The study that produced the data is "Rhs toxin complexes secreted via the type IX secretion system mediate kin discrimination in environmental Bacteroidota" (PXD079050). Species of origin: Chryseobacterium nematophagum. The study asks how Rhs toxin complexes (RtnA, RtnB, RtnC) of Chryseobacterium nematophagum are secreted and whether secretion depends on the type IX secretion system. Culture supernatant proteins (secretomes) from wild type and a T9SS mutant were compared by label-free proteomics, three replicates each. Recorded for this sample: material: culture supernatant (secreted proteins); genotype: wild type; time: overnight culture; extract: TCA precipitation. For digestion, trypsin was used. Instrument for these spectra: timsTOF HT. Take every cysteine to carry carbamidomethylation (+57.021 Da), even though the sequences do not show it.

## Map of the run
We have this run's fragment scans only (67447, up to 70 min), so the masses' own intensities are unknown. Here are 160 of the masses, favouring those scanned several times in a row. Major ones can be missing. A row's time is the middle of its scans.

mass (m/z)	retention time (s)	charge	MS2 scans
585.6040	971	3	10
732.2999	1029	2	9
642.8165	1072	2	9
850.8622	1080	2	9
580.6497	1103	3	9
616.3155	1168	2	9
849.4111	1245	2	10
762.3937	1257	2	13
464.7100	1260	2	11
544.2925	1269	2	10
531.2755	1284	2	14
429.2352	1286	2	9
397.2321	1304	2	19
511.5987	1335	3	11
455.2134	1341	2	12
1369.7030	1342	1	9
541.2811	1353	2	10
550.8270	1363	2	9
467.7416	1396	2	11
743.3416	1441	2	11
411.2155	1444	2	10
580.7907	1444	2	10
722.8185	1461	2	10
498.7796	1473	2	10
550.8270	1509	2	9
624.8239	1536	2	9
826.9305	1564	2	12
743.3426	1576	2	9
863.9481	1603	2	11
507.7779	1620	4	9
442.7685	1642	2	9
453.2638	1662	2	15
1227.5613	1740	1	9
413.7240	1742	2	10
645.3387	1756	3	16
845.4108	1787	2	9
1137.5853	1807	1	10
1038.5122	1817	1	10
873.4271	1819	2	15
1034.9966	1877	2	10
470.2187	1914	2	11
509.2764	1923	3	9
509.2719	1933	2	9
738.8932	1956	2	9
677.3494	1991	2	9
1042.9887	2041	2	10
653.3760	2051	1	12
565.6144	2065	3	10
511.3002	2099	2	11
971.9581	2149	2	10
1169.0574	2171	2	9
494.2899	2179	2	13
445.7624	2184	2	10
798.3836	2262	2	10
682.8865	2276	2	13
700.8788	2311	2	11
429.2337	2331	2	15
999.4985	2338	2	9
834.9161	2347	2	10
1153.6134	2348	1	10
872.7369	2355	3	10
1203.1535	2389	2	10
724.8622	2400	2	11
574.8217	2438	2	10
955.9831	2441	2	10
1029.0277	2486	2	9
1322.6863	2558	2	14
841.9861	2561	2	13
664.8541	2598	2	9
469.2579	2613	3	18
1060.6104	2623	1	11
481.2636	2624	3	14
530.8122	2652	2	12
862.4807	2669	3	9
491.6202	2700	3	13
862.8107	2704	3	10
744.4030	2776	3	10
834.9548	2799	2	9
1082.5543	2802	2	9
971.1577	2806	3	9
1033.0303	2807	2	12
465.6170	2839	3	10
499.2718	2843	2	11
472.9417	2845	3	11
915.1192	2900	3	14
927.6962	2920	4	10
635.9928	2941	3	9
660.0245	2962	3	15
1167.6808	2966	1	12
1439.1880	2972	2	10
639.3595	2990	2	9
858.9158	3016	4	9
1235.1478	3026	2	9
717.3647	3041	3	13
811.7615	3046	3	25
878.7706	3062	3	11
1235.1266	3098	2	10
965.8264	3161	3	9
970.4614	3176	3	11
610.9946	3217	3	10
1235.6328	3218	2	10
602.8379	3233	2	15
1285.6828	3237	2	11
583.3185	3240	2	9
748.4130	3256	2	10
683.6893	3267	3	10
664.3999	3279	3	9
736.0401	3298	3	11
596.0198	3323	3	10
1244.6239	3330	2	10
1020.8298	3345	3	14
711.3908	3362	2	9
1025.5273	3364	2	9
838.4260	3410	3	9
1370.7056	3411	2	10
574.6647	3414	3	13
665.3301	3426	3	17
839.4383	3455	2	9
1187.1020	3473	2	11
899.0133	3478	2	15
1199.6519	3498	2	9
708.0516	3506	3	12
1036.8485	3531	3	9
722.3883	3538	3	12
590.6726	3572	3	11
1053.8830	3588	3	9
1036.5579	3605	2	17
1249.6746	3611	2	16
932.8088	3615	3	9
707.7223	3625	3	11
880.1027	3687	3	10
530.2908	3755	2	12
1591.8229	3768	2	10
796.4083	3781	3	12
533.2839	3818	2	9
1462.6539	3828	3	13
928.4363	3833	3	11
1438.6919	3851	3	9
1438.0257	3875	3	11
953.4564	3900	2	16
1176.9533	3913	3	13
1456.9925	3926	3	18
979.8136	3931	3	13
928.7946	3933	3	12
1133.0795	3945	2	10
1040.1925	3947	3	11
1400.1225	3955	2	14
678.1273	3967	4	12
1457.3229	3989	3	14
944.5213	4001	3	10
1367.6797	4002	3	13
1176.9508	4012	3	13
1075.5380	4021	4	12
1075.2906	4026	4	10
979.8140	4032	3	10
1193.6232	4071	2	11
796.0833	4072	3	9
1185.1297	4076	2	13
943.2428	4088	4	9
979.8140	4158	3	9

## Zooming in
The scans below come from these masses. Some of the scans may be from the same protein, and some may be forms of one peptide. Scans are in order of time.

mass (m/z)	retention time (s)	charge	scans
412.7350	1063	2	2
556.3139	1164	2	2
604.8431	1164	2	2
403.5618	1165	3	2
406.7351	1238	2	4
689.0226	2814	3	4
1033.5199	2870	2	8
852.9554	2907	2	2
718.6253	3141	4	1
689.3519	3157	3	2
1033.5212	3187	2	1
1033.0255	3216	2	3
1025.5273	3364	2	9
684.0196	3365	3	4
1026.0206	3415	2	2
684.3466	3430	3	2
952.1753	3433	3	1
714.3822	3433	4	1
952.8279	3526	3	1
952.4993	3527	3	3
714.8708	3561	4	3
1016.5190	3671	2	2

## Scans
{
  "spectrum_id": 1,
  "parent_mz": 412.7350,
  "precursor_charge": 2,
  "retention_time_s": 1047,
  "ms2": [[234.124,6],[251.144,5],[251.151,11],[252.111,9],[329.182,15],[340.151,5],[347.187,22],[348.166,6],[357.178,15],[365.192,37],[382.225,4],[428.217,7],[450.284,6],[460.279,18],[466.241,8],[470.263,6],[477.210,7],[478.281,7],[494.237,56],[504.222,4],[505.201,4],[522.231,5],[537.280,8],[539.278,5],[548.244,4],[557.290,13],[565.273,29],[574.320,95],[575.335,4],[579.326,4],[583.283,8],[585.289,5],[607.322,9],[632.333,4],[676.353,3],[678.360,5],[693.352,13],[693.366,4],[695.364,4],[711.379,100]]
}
Peptide candidates:
  IHNIEAK, near certain
Annotated peaks:
b2 251.151
int HN 252.111
y3-H2O 329.182
b3-NH3 348.166
int NIE 357.178
b3 365.192
int NIEA 428.217
a4 450.284
y4 460.279
b4 478.281
int HNIE 494.237
y5-NH3 557.290
y5 574.320
a5 579.326
b5 607.322
b6 678.360
y6-H2O 693.366
y6 711.379

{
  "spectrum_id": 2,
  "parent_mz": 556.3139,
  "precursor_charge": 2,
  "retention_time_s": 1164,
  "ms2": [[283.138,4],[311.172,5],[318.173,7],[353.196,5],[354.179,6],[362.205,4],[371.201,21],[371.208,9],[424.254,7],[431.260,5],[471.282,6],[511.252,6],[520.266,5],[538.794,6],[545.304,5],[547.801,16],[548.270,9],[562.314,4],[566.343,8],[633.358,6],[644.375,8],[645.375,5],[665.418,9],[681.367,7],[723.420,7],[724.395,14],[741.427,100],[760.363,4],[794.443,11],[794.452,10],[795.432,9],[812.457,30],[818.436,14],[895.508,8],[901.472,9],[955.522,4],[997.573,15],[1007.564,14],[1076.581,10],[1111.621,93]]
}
Peptide candidates:
  NGKAPVNINGK, near certain
Annotated peaks:
b3-NH3 283.138
int PVN 311.172
y3 318.173
b4-H2O 353.196
b4-NH3 354.179
b4 371.201
int PVNI 424.254
y4 431.260
y5 545.304
prec-NH3++ 547.801
y6 644.375
y6 iso1 645.375
b7 681.367
y7-NH3 724.395
y7 741.427
b8 794.452
y8-NH3 795.432
y8 812.457
y10 997.573
prec 1111.621

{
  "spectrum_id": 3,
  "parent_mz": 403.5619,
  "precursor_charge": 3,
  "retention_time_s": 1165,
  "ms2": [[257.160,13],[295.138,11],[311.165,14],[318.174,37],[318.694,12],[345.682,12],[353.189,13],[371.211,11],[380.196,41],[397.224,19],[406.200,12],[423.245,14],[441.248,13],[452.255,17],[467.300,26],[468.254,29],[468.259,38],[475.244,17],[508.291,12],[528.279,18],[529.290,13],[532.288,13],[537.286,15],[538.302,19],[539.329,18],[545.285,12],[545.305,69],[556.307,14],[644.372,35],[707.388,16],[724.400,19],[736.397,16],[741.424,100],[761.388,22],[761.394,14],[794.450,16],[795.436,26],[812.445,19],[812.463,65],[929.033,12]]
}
Against scan 2, the neutral mass is about 97.05 Da heavier. Recurring here: scan 2's y3, y5, y6, y7 and y8. Moved by the same mass: scan 2's b4 to 468.254 (b5 here).
Peptide candidates:
  PNGKAPVNINGK, near certain
Annotated peaks:
int GKA 257.160
y3 318.174
y7++ 371.211
b4-NH3 380.196
b4 397.224
int VNIN 441.248
b5 468.254
y5-NH3 528.279
y5 545.305
y11++ 556.307
y6 644.372
y7-NH3 724.400
y7 741.424
b8-NH3 761.394
y8-NH3 795.436
y8 812.463

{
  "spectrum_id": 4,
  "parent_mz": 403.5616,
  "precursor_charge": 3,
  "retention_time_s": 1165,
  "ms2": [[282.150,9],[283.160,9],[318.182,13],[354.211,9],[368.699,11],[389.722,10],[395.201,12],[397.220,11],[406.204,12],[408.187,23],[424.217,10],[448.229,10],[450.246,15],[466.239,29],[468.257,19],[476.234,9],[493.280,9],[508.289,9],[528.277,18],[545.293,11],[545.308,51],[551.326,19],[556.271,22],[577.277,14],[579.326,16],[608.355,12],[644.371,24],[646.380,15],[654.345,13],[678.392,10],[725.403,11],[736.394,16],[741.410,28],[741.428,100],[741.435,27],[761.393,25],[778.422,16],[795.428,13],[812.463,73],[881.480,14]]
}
Same precursor as scan 3 and at about the same time. Recurring here: scan 3's b4, b5, y3, y5, y6, y7 and y8.
Peptide candidates:
  PNGKAPVNINGK, near certain
Annotated peaks:
b6++ 283.160
y3 318.182
int GKAP 354.211
b4 397.220
b5-H2O 450.246
b5 468.257
y5-NH3 528.277
y5 545.308
y6 644.371
y7 741.428
b8-NH3 761.393
b8 778.422
y8-NH3 795.428
y8 812.463

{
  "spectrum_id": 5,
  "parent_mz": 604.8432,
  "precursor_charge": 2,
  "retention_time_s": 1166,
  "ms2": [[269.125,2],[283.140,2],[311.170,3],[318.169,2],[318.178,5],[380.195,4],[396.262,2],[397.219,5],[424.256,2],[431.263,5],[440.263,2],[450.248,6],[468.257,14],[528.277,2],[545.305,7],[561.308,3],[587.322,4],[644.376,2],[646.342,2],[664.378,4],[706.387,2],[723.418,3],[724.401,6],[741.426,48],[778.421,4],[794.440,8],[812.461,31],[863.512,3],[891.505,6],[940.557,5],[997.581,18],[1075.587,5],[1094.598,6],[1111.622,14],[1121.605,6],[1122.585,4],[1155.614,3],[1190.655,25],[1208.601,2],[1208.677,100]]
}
The same neutral mass as scan 3, in a different charge state and at about the same time. Recurring here: that scan's b4, b5, y3, y5, y6, y7 and y8.
Peptide candidates:
  PNGKAPVNINGK, near certain
Annotated peaks:
b3 269.125
int PVN 311.170
y3 318.178
b4-NH3 380.195
int KAPV 396.262
b4 397.219
int PVNI 424.256
y4 431.263
a5 440.263
b5-H2O 450.248
b5 468.257
y5-NH3 528.277
y5 545.305
y6 644.376
b7 664.378
y7-NH3 724.401
y7 741.426
b8 778.421
y8 812.461
a9 863.512
b9 891.505
y9 940.557
y10 997.581
y11-NH3 1094.598
y11 1111.622
prec 1208.677

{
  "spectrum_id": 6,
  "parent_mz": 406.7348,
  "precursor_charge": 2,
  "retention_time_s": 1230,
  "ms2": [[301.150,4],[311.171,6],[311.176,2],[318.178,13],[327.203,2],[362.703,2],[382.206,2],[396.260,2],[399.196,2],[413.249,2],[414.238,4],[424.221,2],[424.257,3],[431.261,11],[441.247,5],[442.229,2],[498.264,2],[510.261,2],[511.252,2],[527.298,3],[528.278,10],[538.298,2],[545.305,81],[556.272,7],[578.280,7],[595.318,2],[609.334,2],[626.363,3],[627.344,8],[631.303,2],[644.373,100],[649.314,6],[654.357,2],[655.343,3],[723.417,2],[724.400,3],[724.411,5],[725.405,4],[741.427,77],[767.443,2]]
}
Relative to scan 2, this peptide measures about 299.16 Da lighter. Shared peaks include that scan's y3, y4, y5, y6 and y7. Shifted by that mass: that scan's b7 to 382.206 (b4 here).
Peptide candidates:
  APVNINGK, near certain
Annotated peaks:
y3-NH3 301.150
int PVN 311.171
y3 318.178
int VNI 327.203
y7-NH3++ 362.703
b4 382.206
int NING 399.196
y4-H2O 413.249
y4-NH3 414.238
int PVNI 424.257
y4 431.261
int VNIN 441.247
y5-NH3 528.278
int PVNIN 538.298
y5 545.305
int PVNING 595.318
b6 609.334
y6-NH3 627.344
y6 644.373
y7-NH3 724.400
y7 741.427

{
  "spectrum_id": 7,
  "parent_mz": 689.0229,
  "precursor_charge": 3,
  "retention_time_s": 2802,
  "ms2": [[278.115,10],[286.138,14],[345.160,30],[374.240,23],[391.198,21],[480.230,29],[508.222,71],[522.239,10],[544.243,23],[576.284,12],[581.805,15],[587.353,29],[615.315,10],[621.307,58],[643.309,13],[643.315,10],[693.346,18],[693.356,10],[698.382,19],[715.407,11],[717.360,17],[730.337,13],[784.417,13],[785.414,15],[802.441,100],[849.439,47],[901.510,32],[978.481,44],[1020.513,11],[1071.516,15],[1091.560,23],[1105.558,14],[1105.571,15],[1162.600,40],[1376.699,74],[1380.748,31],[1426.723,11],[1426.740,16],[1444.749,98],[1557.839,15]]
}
Peptide candidates:
  MVNYIPIEGM(+15.99)VSQNVLNK, near certain
Annotated peaks:
int NY 278.115
b3 345.160
y3 374.240
int NYI 391.198
a4 480.230
b4 508.222
int PIEGM(+15.99) 544.243
y5 587.353
b5 621.307
int PIEGM(+15.99)V 643.315
y6-NH3 698.382
y6 715.407
y7-NH3 785.414
y7 802.441
y8 901.510
y10 1105.571
y13-CH4SO 1380.748
y13-H2O 1426.740
y13 1444.749
y14 1557.839

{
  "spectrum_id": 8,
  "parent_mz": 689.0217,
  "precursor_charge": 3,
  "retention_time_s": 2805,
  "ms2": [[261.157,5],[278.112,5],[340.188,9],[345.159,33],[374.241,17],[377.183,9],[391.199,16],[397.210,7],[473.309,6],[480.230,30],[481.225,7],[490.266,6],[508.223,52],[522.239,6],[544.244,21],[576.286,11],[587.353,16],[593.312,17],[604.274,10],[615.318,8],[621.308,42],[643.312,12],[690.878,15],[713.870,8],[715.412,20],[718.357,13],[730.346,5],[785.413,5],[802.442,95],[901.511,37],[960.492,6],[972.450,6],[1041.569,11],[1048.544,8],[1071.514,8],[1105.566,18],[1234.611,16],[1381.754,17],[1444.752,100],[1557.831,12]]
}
Same precursor as scan 7 and at about the same time. Shared peaks include scan 7's y3, y5, y6, y7, y8, y10, y13 and y14.
Peptide candidates:
  MVNYIPIEGM(+15.99)VSQNVLNK, near certain
Annotated peaks:
y2 261.157
int NY 278.112
int PIE 340.188
b3 345.159
y3 374.241
int VNY 377.183
int NYI 391.199
int PIEG 397.210
y4 473.309
a4 480.230
int VNYI 490.266
b4 508.223
int PIEGM(+15.99) 544.244
y5 587.353
a5 593.312
b5-NH3 604.274
b5 621.308
int PIEGM(+15.99)V 643.312
y13-H2O++ 713.870
y6 715.412
b6 718.357
y7-NH3 785.413
y7 802.442
y8 901.511
b8 960.492
y10-CH4SO 1041.569
y9 1048.544
y10 1105.566
y11 1234.611
y13 1444.752
y14 1557.831

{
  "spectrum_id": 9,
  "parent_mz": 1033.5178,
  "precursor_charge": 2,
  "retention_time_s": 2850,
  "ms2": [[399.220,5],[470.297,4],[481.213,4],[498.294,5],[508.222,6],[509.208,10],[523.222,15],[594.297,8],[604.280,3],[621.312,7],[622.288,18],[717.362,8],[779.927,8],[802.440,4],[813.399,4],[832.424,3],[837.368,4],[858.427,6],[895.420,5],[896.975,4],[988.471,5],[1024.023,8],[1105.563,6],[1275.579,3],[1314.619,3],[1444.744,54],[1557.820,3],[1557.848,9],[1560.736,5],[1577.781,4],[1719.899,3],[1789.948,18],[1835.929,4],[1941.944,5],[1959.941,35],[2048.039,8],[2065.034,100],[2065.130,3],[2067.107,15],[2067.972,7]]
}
Relative to scan 7, the neutral mass is about 0.97 Da heavier. Recurring here: that scan's y7, y10, y13 and y14. Moved by the same mass: that scan's b4 to 509.208, b5 to 622.288.
Peptide candidates:
  MVN(+0.98)YIPIEGM(+15.99)VSQNVLNK, very likely
Annotated peaks:
a4 481.213
b4 509.208
a5 594.297
b5-H2O 604.280
b5 622.288
y7 802.440
b7 832.424
y10 1105.563
y13 1444.744
y14 1557.820
y16 1835.929

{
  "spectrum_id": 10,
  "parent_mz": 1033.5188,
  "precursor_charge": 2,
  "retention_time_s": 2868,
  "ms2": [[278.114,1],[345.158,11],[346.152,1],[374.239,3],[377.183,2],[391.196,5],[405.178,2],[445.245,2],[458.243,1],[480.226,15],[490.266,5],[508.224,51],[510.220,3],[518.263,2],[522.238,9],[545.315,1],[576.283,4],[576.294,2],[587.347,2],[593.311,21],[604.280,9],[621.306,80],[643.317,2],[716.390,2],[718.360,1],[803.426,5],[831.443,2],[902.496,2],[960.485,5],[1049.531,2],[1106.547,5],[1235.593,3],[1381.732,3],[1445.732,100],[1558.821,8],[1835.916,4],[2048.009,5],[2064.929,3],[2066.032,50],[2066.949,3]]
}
Relative to scan 7, the neutral mass is about 0.98 Da heavier. Recurring here: scan 7's b3, b4, b5, y3 and y5. Shifted by that mass: that scan's y6 to 716.390, y7 to 803.426, y8 to 902.496, y10 to 1106.547, y13 to 1445.732.
Peptide candidates:
  MVNYIPIEGM(+15.99)VSQ(+0.98)NVLNK, very likely
  MVNYIPIEGM(+15.99)VSQN(+0.98)VLNK, long shot
Annotated peaks for the first candidate:
int NY 278.114
b3 345.158
y3 374.239
int VNY 377.183
int NYI 391.196
a4 480.226
int VNYI 490.266
b4 508.224
y5 587.347
a5 593.311
b5-NH3 604.280
b5 621.306
y6 716.390
b6 718.360
y7 803.426
b7 831.443
y8 902.496
b8 960.485
y9 1049.531
y10 1106.547
y11 1235.593
y13-CH4SO 1381.732
y13 1445.732
y14 1558.821
y16 1835.916
prec 2066.032

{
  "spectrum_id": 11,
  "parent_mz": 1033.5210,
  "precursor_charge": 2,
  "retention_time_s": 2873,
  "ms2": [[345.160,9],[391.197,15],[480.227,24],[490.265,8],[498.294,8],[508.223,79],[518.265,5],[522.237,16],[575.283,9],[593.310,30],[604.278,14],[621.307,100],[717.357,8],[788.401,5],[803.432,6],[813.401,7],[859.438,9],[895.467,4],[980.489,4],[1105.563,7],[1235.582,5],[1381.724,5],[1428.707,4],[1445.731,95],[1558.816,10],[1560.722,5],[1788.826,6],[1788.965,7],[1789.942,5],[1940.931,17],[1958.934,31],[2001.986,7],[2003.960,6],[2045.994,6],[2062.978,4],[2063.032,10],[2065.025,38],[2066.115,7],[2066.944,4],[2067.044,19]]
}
Peptide candidates:
  MVNYIPIEGM(+15.99)VSQ(+0.98)NVLNK, long shot
  MVNYIPIEGM(+15.99)VSQNVLN(+0.98)K, long shot
  MVNYIPIEGM(+15.99)VSQN(+0.98)VLNK, long shot
Annotated peaks for the first candidate:
b3 345.160
int NYI 391.197
a4 480.227
int VNYI 490.265
b4 508.223
a5 593.310
b5-NH3 604.278
b5 621.307
y7 803.432
y13-NH3 1428.707
y13 1445.731
y14 1558.816

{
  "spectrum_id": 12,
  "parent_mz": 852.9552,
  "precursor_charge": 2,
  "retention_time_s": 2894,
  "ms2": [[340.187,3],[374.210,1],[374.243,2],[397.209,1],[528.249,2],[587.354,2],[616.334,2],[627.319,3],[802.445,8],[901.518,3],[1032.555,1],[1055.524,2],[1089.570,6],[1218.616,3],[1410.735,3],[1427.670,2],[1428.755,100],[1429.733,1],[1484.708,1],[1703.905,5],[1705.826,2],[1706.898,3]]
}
Against scan 8, the neutral mass is about 360.15 Da lighter. Recurring here: that scan's y3, y5, y7 and y8.
Peptide candidates:
  YIPIEGMVSQNVLNK, near certain
Annotated peaks:
int PIE 340.187
b3 374.210
y3 374.243
int PIEG 397.209
int PIEGM 528.249
y5 587.354
b5 616.334
int PIEGMV 627.319
y7 802.445
y8 901.518
y9 1032.555
y10 1089.570
y11 1218.616
y13-H2O 1410.735
y13 1428.755

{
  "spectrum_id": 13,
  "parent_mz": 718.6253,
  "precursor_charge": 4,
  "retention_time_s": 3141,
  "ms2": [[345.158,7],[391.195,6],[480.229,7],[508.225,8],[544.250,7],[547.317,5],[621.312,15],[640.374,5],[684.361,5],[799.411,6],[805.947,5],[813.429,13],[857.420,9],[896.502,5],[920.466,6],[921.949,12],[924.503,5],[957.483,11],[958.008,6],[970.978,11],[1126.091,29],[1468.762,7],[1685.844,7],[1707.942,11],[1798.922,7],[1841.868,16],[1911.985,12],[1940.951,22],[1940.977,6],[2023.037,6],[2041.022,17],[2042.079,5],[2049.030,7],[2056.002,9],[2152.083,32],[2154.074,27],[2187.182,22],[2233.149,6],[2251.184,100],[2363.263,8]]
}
Peptide candidates:
  MVNYIPIEGM(+15.99)VSQNVLNKIHN(+0.98)IEAK, toss-up
  MVNYIPIEGM(+15.99)VSQNVLN(+0.98)KIHNIEAK, long shot
  MVNYIPIEGM(+15.99)VSQ(+0.98)NVLNKIHNIEAK, long shot
Annotated peaks for the first candidate:
b3 345.158
int NYI 391.195
a4 480.229
b4 508.225
b5 621.312
y11++ 640.374
b7-H2O 813.429
y20++ 1126.091
y15 1707.942
y17 1911.985
y18-H2O 2023.037
y18 2041.022
y20-CH4SO 2187.182
y20-H2O 2233.149
y20 2251.184

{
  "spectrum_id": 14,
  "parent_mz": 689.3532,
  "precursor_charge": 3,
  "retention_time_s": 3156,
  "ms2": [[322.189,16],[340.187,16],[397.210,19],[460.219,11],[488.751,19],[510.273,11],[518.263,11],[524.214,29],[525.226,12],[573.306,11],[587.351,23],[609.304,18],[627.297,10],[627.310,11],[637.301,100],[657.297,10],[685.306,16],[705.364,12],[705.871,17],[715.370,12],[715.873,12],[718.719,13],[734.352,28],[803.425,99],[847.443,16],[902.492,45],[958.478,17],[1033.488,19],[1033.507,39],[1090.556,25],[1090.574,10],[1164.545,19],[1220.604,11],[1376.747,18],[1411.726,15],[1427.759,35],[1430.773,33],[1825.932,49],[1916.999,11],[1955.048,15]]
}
Same neutral mass as scan 10, in a different charge state, but 5 min later. A modification may sit on another residue here, which would move the fragments between the two sites. Recurring here: scan 10's y5, y7 and y8.
Peptide candidates:
  M(+15.99)VNYIPIEGMVSQ(+0.98)NVLNK, very likely
Annotated peaks:
int PIE 340.187
int PIEG 397.210
b4-CH4SO 460.219
b4 524.214
b5-CH4SO 573.306
y5 587.351
a5 609.304
b5 637.301
y13++ 715.370
y13++ iso1 715.873
b6 734.352
y7 803.425
b7 847.443
y8 902.492
b8-H2O 958.478
b9 1033.507
y10 1090.556
b10 1164.545
y13-H2O 1411.726

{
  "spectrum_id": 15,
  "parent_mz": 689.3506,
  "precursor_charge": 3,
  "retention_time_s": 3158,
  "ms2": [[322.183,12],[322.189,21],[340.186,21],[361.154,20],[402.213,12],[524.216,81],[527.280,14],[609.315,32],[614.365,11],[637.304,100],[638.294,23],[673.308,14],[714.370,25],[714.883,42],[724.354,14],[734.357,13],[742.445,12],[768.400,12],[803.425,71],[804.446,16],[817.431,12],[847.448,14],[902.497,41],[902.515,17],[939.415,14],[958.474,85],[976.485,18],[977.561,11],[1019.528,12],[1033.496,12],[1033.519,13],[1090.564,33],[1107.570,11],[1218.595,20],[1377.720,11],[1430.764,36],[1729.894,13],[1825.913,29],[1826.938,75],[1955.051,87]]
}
Peptide candidates:
  M(+15.99)VNYIPIEGMVSQN(+0.98)VLNK, long shot
  M(+15.99)VNYIPIEGMVSQ(+0.98)NVLNK, long shot
  M(+15.99)VNYIPIEGMVSQNVLN(+0.98)K, long shot
Annotated peaks for the first candidate:
int PIE 340.186
b3 361.154
y7++ 402.213
b4 524.216
b5 637.304
b6 734.357
y7 803.425
b7 847.448
y8 902.497
b8-H2O 958.474
b8 976.485
b9 1033.496
y9 1033.519
y10 1090.564

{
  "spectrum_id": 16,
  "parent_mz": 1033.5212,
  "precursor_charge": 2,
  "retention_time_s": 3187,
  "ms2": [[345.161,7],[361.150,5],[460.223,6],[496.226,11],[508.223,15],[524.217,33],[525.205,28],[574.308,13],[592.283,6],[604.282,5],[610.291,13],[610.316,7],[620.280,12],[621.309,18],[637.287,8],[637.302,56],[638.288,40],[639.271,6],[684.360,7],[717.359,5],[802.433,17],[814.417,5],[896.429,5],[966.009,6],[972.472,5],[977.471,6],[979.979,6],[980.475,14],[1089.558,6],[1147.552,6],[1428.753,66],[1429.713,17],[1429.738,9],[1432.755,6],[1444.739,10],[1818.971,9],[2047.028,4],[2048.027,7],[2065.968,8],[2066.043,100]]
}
Peptide candidates:
  M(+15.99)VN(+0.98)YIPIEGMVSQNVLNK, toss-up
Annotated peaks:
b4 525.205
a5 610.291
b5-H2O 620.280
b5 638.288
y7 802.433
b8 977.471
y10 1089.558
y13 1428.753
prec 2066.043

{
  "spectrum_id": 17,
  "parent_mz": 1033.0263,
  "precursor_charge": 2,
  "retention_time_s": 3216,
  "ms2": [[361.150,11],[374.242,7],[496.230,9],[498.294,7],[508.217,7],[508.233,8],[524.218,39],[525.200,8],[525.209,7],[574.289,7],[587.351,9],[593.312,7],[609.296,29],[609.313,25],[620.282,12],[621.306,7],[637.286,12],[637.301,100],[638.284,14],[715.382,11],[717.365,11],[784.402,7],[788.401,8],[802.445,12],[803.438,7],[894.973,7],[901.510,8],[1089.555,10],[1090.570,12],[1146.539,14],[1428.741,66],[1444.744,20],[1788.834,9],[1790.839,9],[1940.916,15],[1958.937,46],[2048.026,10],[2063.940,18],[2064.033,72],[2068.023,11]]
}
Same neutral mass as scan 8, in a different charge state, but 7 min later. A modification may sit on another residue here, which would move the fragments between the two sites. Recurring here: that scan's y3, y5, y7 and y8.
Peptide candidates:
  M(+15.99)VNYIPIEGMVSQNVLNK, very likely
Annotated peaks:
b3 361.150
y3 374.242
b4 524.218
y5 587.351
b5-NH3 620.282
b5 637.301
y7 802.445
y8 901.510
y10 1089.555
b10-H2O 1146.539
y13 1428.741

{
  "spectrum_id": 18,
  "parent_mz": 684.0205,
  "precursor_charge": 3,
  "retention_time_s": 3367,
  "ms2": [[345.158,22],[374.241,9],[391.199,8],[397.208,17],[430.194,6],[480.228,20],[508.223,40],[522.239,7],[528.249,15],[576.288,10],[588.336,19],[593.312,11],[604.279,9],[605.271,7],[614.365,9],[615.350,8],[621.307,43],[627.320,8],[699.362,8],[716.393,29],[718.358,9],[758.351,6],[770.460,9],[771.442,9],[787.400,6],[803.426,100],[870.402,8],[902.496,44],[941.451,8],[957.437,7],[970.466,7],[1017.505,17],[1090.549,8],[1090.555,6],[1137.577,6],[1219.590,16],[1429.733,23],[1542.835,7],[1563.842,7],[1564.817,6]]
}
Compared with scan 10, this peptide measures about 15.98 Da lighter. The peaks in common include scan 10's b3, b4, b5, b6, y3, y6, y7 and y8. Moved by the same mass: that scan's y10 to 1090.555, y11 to 1219.590, y13 to 1429.733, y14 to 1542.835.
Peptide candidates:
  MVNYIPIEGMVSQN(+0.98)VLNK, very likely
  MVNYIPIEGMVSQNVLN(+0.98)K, long shot
Annotated peaks for the first candidate:
b3 345.158
y3 374.241
int NYI 391.199
int PIEG 397.208
int VSQN(+0.98) 430.194
a4 480.228
b4 508.223
int PIEGM 528.249
y5 588.336
a5 593.312
b5-NH3 604.279
b5 621.307
int PIEGMV 627.320
y6-NH3 699.362
y6 716.393
b6 718.358
y7 803.426
y8 902.496
b9 1017.505
y10 1090.555
y11 1219.590
y13 1429.733
y14 1542.835

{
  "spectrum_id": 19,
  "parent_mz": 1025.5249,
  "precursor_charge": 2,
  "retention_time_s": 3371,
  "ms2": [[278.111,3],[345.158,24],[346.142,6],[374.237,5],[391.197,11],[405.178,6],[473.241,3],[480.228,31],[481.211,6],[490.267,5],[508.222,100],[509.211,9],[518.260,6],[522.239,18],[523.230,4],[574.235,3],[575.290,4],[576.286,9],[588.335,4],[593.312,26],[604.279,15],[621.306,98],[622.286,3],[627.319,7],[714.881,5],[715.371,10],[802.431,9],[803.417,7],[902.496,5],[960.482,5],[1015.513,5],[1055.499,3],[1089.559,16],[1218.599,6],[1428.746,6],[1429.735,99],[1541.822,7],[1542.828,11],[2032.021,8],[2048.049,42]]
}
The same neutral mass as scan 18, in a different charge state and at about the same time. Recurring here: that scan's b4, b5, y3, y5, y7, y8, y13 and y14.
Peptide candidates:
  MVNYIPIEGMVSQN(+0.98)VLNK, likely
  MVNYIPIEGMVSQNVLN(+0.98)K, long shot
  MVNYIPIEGMVSQ(+0.98)NVLNK, long shot
Annotated peaks for the first candidate:
int NY 278.111
b3 345.158
y3 374.237
int NYI 391.197
a4 480.228
int VNYI 490.267
b4 508.222
y5 588.335
a5 593.312
b5-NH3 604.279
b5 621.306
int PIEGMV 627.319
y13++ 715.371
y7 803.417
y8 902.496
b8 960.482
y9-H2O 1015.513
y13 1429.735
y14 1542.828

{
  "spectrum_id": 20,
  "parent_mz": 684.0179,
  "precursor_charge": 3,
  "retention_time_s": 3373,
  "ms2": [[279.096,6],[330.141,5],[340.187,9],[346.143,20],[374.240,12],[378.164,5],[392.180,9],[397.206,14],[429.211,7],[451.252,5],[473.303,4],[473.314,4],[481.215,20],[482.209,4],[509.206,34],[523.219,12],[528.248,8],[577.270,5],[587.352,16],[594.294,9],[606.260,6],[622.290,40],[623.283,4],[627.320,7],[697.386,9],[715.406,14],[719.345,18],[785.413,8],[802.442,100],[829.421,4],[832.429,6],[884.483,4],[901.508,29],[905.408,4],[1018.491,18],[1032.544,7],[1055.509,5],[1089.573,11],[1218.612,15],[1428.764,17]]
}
Compared with scan 9, this peptide measures about 15.99 Da lighter. Recurring here: that scan's b4, b5, b7 and y7. Moved by the same mass: scan 9's y10 to 1089.573, y13 to 1428.764.
Peptide candidates:
  MVN(+0.98)YIPIEGMVSQNVLNK, very likely
Annotated peaks:
int N(+0.98)Y 279.096
int SQN 330.141
int PIE 340.187
b3 346.143
y3 374.240
int VN(+0.98)Y 378.164
int N(+0.98)YI 392.180
int PIEG 397.206
int VSQN 429.211
y4 473.303
b4 509.206
int PIEGM 528.248
y5 587.352
a5 594.294
b5 622.290
int PIEGMV 627.320
y6 715.406
b6 719.345
y7-NH3 785.413
y7 802.442
b7 832.429
y8-NH3 884.483
y8 901.508
b9 1018.491
y9 1032.544
y10 1089.573
y11 1218.612
y13 1428.764

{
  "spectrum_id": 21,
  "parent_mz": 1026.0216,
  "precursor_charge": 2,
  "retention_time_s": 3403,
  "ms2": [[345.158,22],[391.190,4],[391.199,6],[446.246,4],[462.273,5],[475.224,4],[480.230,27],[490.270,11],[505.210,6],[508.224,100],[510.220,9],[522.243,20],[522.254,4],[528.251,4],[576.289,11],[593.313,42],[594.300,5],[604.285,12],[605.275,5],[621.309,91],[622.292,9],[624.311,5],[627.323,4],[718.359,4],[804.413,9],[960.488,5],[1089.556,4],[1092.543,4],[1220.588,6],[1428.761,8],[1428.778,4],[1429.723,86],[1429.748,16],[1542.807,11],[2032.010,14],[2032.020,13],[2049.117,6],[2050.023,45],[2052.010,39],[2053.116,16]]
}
Peptide candidates:
  MVNYIPIEGMVSQNVLN(+0.98)K isolated at M+1, long shot
  MVNYIPIEGMVSQ(+0.98)NVLN(+0.98)K, long shot
  MVNYIPIEGMVSQ(+0.98)NVLNK isolated at M+1, long shot
  MVNYIPIEGMVSQN(+0.98)VLN(+0.98)K, long shot
Annotated peaks for the first candidate:
b3 345.158
int NYI 391.199
a4 480.230
b4 508.224
int PIEGM 528.251
a5 593.313
b5-NH3 604.285
b5 621.309
b6 718.359
b8 960.488
y13 1429.723
y14 1542.807
prec 2050.023

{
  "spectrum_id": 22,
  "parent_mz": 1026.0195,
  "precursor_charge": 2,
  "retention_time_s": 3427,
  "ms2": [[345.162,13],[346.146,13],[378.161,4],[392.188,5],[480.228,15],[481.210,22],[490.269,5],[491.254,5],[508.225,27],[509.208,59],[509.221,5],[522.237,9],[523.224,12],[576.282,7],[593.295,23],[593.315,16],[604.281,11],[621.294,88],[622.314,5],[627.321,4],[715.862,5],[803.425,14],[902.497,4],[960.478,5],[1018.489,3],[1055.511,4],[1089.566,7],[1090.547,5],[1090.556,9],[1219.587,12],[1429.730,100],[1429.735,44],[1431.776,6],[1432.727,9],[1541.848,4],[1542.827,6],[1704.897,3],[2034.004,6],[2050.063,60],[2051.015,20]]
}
Peptide candidates:
  MVNYIPIEGMVSQ(+0.98)NVLNK isolated at M+1, long shot
  MVN(+0.98)YIPIEGMVSQ(+0.98)NVLNK, long shot
  MVN(+0.98)YIPIEGMVSQN(+0.98)VLNK, long shot
  MVN(+0.98)YIPIEGMVSQNVLN(+0.98)K, long shot
Annotated peaks for the first candidate:
b3 345.162
a4 480.228
int VNYI 490.269
b4 508.225
a5 593.315
b5-NH3 604.281
b5 621.294
int PIEGMV 627.321
y7 803.425
y8 902.497
b8 960.478
y10 1090.556
y11 1219.587
y13 1429.735
y14 1542.827

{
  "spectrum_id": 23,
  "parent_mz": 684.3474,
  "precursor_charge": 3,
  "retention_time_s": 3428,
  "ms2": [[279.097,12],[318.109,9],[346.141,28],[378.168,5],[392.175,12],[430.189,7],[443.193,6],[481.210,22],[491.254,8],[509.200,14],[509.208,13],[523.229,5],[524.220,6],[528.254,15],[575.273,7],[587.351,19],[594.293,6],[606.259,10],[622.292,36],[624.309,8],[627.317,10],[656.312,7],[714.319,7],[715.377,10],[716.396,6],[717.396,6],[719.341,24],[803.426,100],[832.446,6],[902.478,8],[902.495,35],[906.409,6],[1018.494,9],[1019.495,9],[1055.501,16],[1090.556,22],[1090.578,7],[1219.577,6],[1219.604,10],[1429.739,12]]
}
Against scan 18, the neutral mass is about 0.98 Da heavier. Shared peaks include scan 18's y6, y7, y8, y10, y11 and y13. Moved by the same mass: scan 18's b3 to 346.141, b4 to 509.208, b5 to 622.292, b6 to 719.341, b9 to 1018.494.
Peptide candidates:
  MVN(+0.98)YIPIEGMVSQ(+0.98)NVLNK, very likely
Annotated peaks:
int N(+0.98)Y 279.097
b3 346.141
int VN(+0.98)Y 378.168
a4 481.210
int VN(+0.98)YI 491.254
b4 509.208
y5 587.351
a5 594.293
b5 622.292
int PIEGMV 627.317
y13++ 715.377
y6 716.396
b6 719.341
y7 803.426
y8 902.495
b9 1018.494
b9 iso1 1019.495
y10 1090.556
y11 1219.604
y13 1429.739

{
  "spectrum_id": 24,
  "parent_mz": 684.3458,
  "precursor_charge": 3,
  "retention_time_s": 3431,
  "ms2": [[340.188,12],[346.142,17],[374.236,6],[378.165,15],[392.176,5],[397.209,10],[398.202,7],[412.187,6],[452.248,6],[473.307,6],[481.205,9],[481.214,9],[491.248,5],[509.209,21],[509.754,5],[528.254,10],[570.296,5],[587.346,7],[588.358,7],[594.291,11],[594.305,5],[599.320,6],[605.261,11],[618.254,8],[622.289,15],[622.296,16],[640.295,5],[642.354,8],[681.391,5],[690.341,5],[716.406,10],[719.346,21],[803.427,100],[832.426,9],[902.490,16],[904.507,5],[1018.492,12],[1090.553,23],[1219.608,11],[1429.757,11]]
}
Same precursor as scan 23 and at about the same time. Shared peaks include that scan's b9, y5, y6, y7, y8, y10, y11 and y13.
Peptide candidates:
  MVN(+0.98)YIPIEGMVSQ(+0.98)NVLNK, very likely
  MVN(+0.98)YIPIEGMVSQN(+0.98)VLNK, long shot
Annotated peaks for the first candidate:
int PIE 340.188
b3 346.142
y3 374.236
int VN(+0.98)Y 378.165
int PIEG 397.209
y4 473.307
a4 481.214
int VN(+0.98)YI 491.248
b4 509.209
y5 587.346
a5 594.291
b5-NH3 605.261
b5 622.289
y6 716.406
b6 719.346
y7 803.427
b7 832.426
y8 902.490
b9 1018.492
y10 1090.553
y11 1219.608
y13 1429.757

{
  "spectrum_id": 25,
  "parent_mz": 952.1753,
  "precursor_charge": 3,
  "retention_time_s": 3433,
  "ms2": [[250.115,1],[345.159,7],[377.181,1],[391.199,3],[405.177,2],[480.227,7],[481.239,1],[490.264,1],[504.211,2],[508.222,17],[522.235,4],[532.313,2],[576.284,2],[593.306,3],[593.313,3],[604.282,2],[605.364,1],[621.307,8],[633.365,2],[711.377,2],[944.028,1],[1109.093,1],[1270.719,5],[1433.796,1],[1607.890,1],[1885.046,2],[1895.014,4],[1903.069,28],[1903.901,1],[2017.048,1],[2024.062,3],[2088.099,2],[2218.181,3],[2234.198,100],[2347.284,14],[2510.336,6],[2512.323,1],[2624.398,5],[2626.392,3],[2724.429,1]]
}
Relative to scan 7, the neutral mass is about 789.46 Da heavier. Recurring here: scan 7's b3, b4 and b5. Moved by the same mass: that scan's y10 to 1895.014 (y17 here), y13 to 2234.198 (y20 here), y14 to 2347.284 (y21 here).
Peptide candidates:
  MVNYIPIEGMVSQNVLNKIHNIEAK, very likely
Annotated peaks:
b3 345.159
int VNY 377.181
int NYI 391.199
a4 480.227
int VNYI 490.264
b4 508.222
a5 593.313
b5-NH3 604.282
b5 621.307
y6 711.377
y20-NH3++ 1109.093
y14 1607.890
y17 1895.014
y18 2024.062
y20 2234.198
y21 2347.284
y22 2510.336
y23 2624.398

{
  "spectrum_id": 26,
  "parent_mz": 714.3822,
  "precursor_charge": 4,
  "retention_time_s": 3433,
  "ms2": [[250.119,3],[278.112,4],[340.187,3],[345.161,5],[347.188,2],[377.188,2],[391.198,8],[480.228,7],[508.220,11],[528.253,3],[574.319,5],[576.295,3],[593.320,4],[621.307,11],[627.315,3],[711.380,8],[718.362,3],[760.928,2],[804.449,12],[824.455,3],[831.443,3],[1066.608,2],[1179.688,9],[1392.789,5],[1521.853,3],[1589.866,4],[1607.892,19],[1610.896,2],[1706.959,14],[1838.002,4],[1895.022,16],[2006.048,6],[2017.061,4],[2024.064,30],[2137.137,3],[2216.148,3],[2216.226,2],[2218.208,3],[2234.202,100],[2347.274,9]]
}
Same neutral mass as scan 25, at another charge and at about the same time. Shared peaks include scan 25's b4, b5, y6, y14, y17, y18, y20 and y21.
Peptide candidates:
  MVNYIPIEGMVSQNVLNKIHNIEAK, near certain
Annotated peaks:
int NY-CO 250.119
int NY 278.112
int PIE 340.187
b3 345.161
y3 347.188
int NYI 391.198
a4 480.228
b4 508.220
int PIEGM 528.253
y5 574.319
b5 621.307
int PIEGMV 627.315
y6 711.380
b6 718.362
y13++ 760.928
y14++ 804.449
y7 824.455
b7 831.443
y9 1066.608
y10 1179.688
y12 1392.789
y14-H2O 1589.866
y14 1607.892
y15 1706.959
y16 1838.002
y17 1895.022
y18-H2O 2006.048
y18 2024.064
y19 2137.137
y20 2234.202
y21 2347.274

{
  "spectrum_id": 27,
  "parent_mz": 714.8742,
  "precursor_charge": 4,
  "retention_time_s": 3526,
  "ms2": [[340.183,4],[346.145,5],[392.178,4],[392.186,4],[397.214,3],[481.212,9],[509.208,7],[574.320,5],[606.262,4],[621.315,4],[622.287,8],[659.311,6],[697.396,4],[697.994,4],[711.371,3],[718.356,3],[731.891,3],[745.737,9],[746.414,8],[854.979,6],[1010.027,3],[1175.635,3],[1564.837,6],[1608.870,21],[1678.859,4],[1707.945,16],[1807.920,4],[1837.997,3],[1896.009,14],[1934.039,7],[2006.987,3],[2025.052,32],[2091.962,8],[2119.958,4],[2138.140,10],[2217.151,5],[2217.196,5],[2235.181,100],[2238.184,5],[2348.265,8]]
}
Peptide candidates:
  MVN(+0.98)YIPIEGMVSQN(+0.98)VLNKIHNIEAK, toss-up
  MVN(+0.98)YIPIEGMVSQNVLN(+0.98)KIHNIEAK, long shot
  MVN(+0.98)YIPIEGMVSQ(+0.98)NVLNKIHNIEAK, long shot
Annotated peaks for the first candidate:
b3 346.145
int N(+0.98)YI 392.186
a4 481.212
b4 509.208
y5 574.320
b5 622.287
y12++ 697.396
y6 711.371
y20+++ 745.737
y14 1608.870
y15 1707.945
y17 1896.009
y18 2025.052
y19 2138.140
y20-H2O 2217.151
y20 2235.181
y21 2348.265

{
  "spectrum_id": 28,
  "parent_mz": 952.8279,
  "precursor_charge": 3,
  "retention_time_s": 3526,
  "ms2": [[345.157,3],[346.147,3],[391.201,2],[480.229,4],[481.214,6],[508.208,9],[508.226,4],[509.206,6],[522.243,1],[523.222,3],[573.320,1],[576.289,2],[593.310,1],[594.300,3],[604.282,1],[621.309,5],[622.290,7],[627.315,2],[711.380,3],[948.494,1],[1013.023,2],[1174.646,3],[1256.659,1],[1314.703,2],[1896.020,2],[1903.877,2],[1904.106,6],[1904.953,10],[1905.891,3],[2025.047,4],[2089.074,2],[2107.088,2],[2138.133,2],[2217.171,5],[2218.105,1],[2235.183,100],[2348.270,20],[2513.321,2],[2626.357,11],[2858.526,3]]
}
Peptide candidates:
  MVN(+0.98)YIPIEGMVSQ(+0.98)NVLNKIHNIEAK, long shot
  MVN(+0.98)YIPIEGMVSQN(+0.98)VLNKIHNIEAK, long shot
  MVN(+0.98)YIPIEGMVSQNVLN(+0.98)KIHNIEAK, long shot
Annotated peaks for the first candidate:
b3 346.147
a4 481.214
b4 509.206
a5 594.300
b5-H2O 604.282
b5 622.290
int PIEGMV 627.315
y6 711.380
y17++ 948.494
y18++ 1013.023
y21++ 1174.646
y17 1896.020
y18 2025.047
y19 2138.133
y20-H2O 2217.171
y20 2235.183
y21 2348.270
y23 2626.357

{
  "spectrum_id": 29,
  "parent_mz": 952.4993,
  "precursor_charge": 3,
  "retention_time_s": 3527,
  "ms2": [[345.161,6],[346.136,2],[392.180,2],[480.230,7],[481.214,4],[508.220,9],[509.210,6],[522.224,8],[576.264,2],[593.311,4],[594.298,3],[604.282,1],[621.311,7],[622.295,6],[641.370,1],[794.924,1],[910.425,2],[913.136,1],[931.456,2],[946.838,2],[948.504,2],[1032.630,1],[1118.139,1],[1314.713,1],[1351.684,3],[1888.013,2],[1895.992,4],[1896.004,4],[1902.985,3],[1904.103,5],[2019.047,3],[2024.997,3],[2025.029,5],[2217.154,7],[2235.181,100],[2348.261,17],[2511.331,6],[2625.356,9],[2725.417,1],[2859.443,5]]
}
Peptide candidates:
  MVNYIPIEGMVSQ(+0.98)NVLNKIHNIEAK, long shot
  MVNYIPIEGMVSQNVLNKIHN(+0.98)IEAK, long shot
  MVNYIPIEGMVSQN(+0.98)VLNKIHNIEAK, long shot
  MVNYIPIEGMVSQNVLN(+0.98)KIHNIEAK, long shot
Annotated peaks for the first candidate:
b3 345.161
a4 480.230
b4 508.220
a5 593.311
b5-NH3 604.282
b5 621.311
prec-NH3+++ 946.838
y17++ 948.504
y17 1896.004
y18 2025.029
y20-H2O 2217.154
y20 2235.181
y21 2348.261
y22 2511.331
y23 2625.356

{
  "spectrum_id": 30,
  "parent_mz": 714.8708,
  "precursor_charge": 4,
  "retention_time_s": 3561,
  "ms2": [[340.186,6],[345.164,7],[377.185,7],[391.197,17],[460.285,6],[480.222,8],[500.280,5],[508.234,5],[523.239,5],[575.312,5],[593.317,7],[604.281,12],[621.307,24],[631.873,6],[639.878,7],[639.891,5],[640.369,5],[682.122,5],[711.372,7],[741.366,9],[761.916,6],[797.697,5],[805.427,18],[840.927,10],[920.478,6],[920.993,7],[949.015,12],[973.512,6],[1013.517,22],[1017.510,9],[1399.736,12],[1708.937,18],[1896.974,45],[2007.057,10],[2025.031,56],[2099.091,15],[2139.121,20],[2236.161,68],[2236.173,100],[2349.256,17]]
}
Peptide candidates:
  MVNYIPIEGMVSQ(+0.98)N(+0.98)VLNKIHNIEAK, long shot
  MVNYIPIEGMVSQN(+0.98)VLNKIHN(+0.98)IEAK, long shot
  MVNYIPIEGMVSQ(+0.98)NVLNKIHN(+0.98)IEAK, long shot
  MVNYIPIEGMVSQN(+0.98)VLN(+0.98)KIHNIEAK, long shot
Annotated peaks for the first candidate:
int PIE 340.186
b3 345.164
int VNY 377.185
int NYI 391.197
y4 460.285
a5 593.317
b5-NH3 604.281
b5 621.307
y11++ 639.878
y6 711.372
y13++ 761.916
y14++ 805.427
y16++ 920.478
y17++ 949.015
y18++ 1013.517
b9 1017.510
y15 1708.937
y17 1896.974
y19 2139.121
y20 2236.161
y21 2349.256

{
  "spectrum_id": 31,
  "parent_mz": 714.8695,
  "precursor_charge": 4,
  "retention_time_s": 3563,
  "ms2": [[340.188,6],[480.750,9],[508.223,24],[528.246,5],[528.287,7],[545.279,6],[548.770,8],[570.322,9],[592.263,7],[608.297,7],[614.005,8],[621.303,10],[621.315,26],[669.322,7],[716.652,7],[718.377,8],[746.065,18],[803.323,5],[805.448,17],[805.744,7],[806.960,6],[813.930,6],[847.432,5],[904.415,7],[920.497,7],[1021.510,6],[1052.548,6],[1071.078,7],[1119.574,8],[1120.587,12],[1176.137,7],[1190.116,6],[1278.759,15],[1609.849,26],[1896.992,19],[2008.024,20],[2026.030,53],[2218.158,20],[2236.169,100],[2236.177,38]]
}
Against scan 25, this peptide measures about 1.94 Da heavier. Shared peaks include that scan's b4 and b5. Shifted by that mass: that scan's y14 to 1609.849, y17 to 1896.992, y18 to 2026.030, y20 to 2236.169.
Peptide candidates:
  MVNYIPIEGMVSQ(+0.98)N(+0.98)VLNKIHNIEAK, toss-up
  MVNYIPIEGMVSQ(+0.98)NVLNKIHN(+0.98)IEAK, long shot
  MVNYIPIEGMVSQ(+0.98)NVLN(+0.98)KIHNIEAK, long shot
  MVNYIPIEGMVSQN(+0.98)VLNKIHN(+0.98)IEAK, long shot
Annotated peaks for the first candidate:
int PIE 340.188
b4 508.223
int PIEGM 528.246
y15+++ 570.322
b5 621.303
y20+++ 746.065
y16++ 920.497
b21-H2O++ 1190.116
y11 1278.759
y14 1609.849
y17 1896.992
y18-H2O 2008.024
y18 2026.030
y20-H2O 2218.158
y20 2236.169

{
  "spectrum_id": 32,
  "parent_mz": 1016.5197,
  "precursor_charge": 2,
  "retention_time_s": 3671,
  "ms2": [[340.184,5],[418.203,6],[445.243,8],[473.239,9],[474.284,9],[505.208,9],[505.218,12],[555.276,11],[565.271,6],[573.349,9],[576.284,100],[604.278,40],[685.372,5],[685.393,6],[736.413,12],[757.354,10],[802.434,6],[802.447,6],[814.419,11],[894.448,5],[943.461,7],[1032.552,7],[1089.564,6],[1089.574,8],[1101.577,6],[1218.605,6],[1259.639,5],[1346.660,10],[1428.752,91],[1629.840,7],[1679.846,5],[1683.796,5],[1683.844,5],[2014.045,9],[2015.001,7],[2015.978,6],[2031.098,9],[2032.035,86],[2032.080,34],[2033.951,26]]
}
Peptide candidates:
  MVN(-17.03)YIPIEGMVSQNVLNK, long shot
Annotated peaks:
int VN(-17.03)YI 473.239
a5 576.284
b5 604.278
y7 802.447
b7 814.419
b8 943.461
y9 1032.552
y10 1089.574
y13 1428.752
prec 2032.035

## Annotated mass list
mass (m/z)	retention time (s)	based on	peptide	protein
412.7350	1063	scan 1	IHNIEAK	DUF4403 family protein (A0A3M7LI18)
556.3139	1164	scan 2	NGKAPVNINGK	DUF4403 family protein (A0A3M7LI18)
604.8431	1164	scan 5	PNGKAPVNINGK	DUF4403 family protein (A0A3M7LI18)
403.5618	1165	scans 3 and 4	PNGKAPVNINGK	DUF4403 family protein (A0A3M7LI18)
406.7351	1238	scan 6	APVNINGK	DUF4403 family protein (A0A3M7LI18)
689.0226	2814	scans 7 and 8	MVNYIPIEGM(+15.99)VSQNVLNK	DUF4403 family protein (A0A3M7LI18)
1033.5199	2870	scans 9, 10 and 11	MVNYIPIEGM(+15.99)VSQ(+0.98)NVLNK (site uncertain)	DUF4403 family protein (A0A3M7LI18)
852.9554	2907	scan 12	YIPIEGMVSQNVLNK	DUF4403 family protein (A0A3M7LI18)
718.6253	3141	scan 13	MVNYIPIEGM(+15.99)VSQNVLNKIHN(+0.98)IEAK (only a guess)	DUF4403 family protein (A0A3M7LI18), if the peptide is right
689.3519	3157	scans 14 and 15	M(+15.99)VNYIPIEGMVSQ(+0.98)NVLNK	DUF4403 family protein (A0A3M7LI18)
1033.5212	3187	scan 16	M(+15.99)VN(+0.98)YIPIEGMVSQNVLNK (only a guess)	DUF4403 family protein (A0A3M7LI18), if the peptide is right
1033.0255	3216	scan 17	M(+15.99)VNYIPIEGMVSQNVLNK	DUF4403 family protein (A0A3M7LI18)
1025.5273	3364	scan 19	MVNYIPIEGMVSQN(+0.98)VLNK (site uncertain)	DUF4403 family protein (A0A3M7LI18)
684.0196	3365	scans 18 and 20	MVN(+0.98)YIPIEGMVSQNVLNK	DUF4403 family protein (A0A3M7LI18)
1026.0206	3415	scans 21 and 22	MVNYIPIEGMVSQ(+0.98)NVLNK isolated at M+1 (modification uncertain)	DUF4403 family protein (A0A3M7LI18)
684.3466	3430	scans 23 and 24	MVN(+0.98)YIPIEGMVSQ(+0.98)NVLNK	DUF4403 family protein (A0A3M7LI18)
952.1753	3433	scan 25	MVNYIPIEGMVSQNVLNKIHNIEAK	DUF4403 family protein (A0A3M7LI18)
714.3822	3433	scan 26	MVNYIPIEGMVSQNVLNKIHNIEAK	DUF4403 family protein (A0A3M7LI18)
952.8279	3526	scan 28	MVN(+0.98)YIPIEGMVSQ(+0.98)NVLNKIHNIEAK (only a guess)	DUF4403 family protein (A0A3M7LI18), if the peptide is right
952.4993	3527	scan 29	MVNYIPIEGMVSQ(+0.98)NVLNKIHNIEAK (only a guess)	DUF4403 family protein (A0A3M7LI18), if the peptide is right
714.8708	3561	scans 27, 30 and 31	MVNYIPIEGMVSQ(+0.98)N(+0.98)VLNKIHNIEAK (uncertain)	DUF4403 family protein (A0A3M7LI18), if the peptide is right
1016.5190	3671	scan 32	MVN(-17.03)YIPIEGMVSQNVLNK (only a guess)	DUF4403 family protein (A0A3M7LI18), if the peptide is right

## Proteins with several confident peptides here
- Scans 1, 2, 3, 4, 5, 6, 7, 8, 9, 10, 11, 12, 14, 15, 17, 18, 19, 20, 22, 23, 24, 25, 26 and 27: 7 peptides of DUF4403 family protein (D1632_02545, A0A3M7LI18). These scans cover residues 155-191 of its 443 residues. Scans 13, 16, 21, 28, 29, 30, 31 and 32 may belong here too.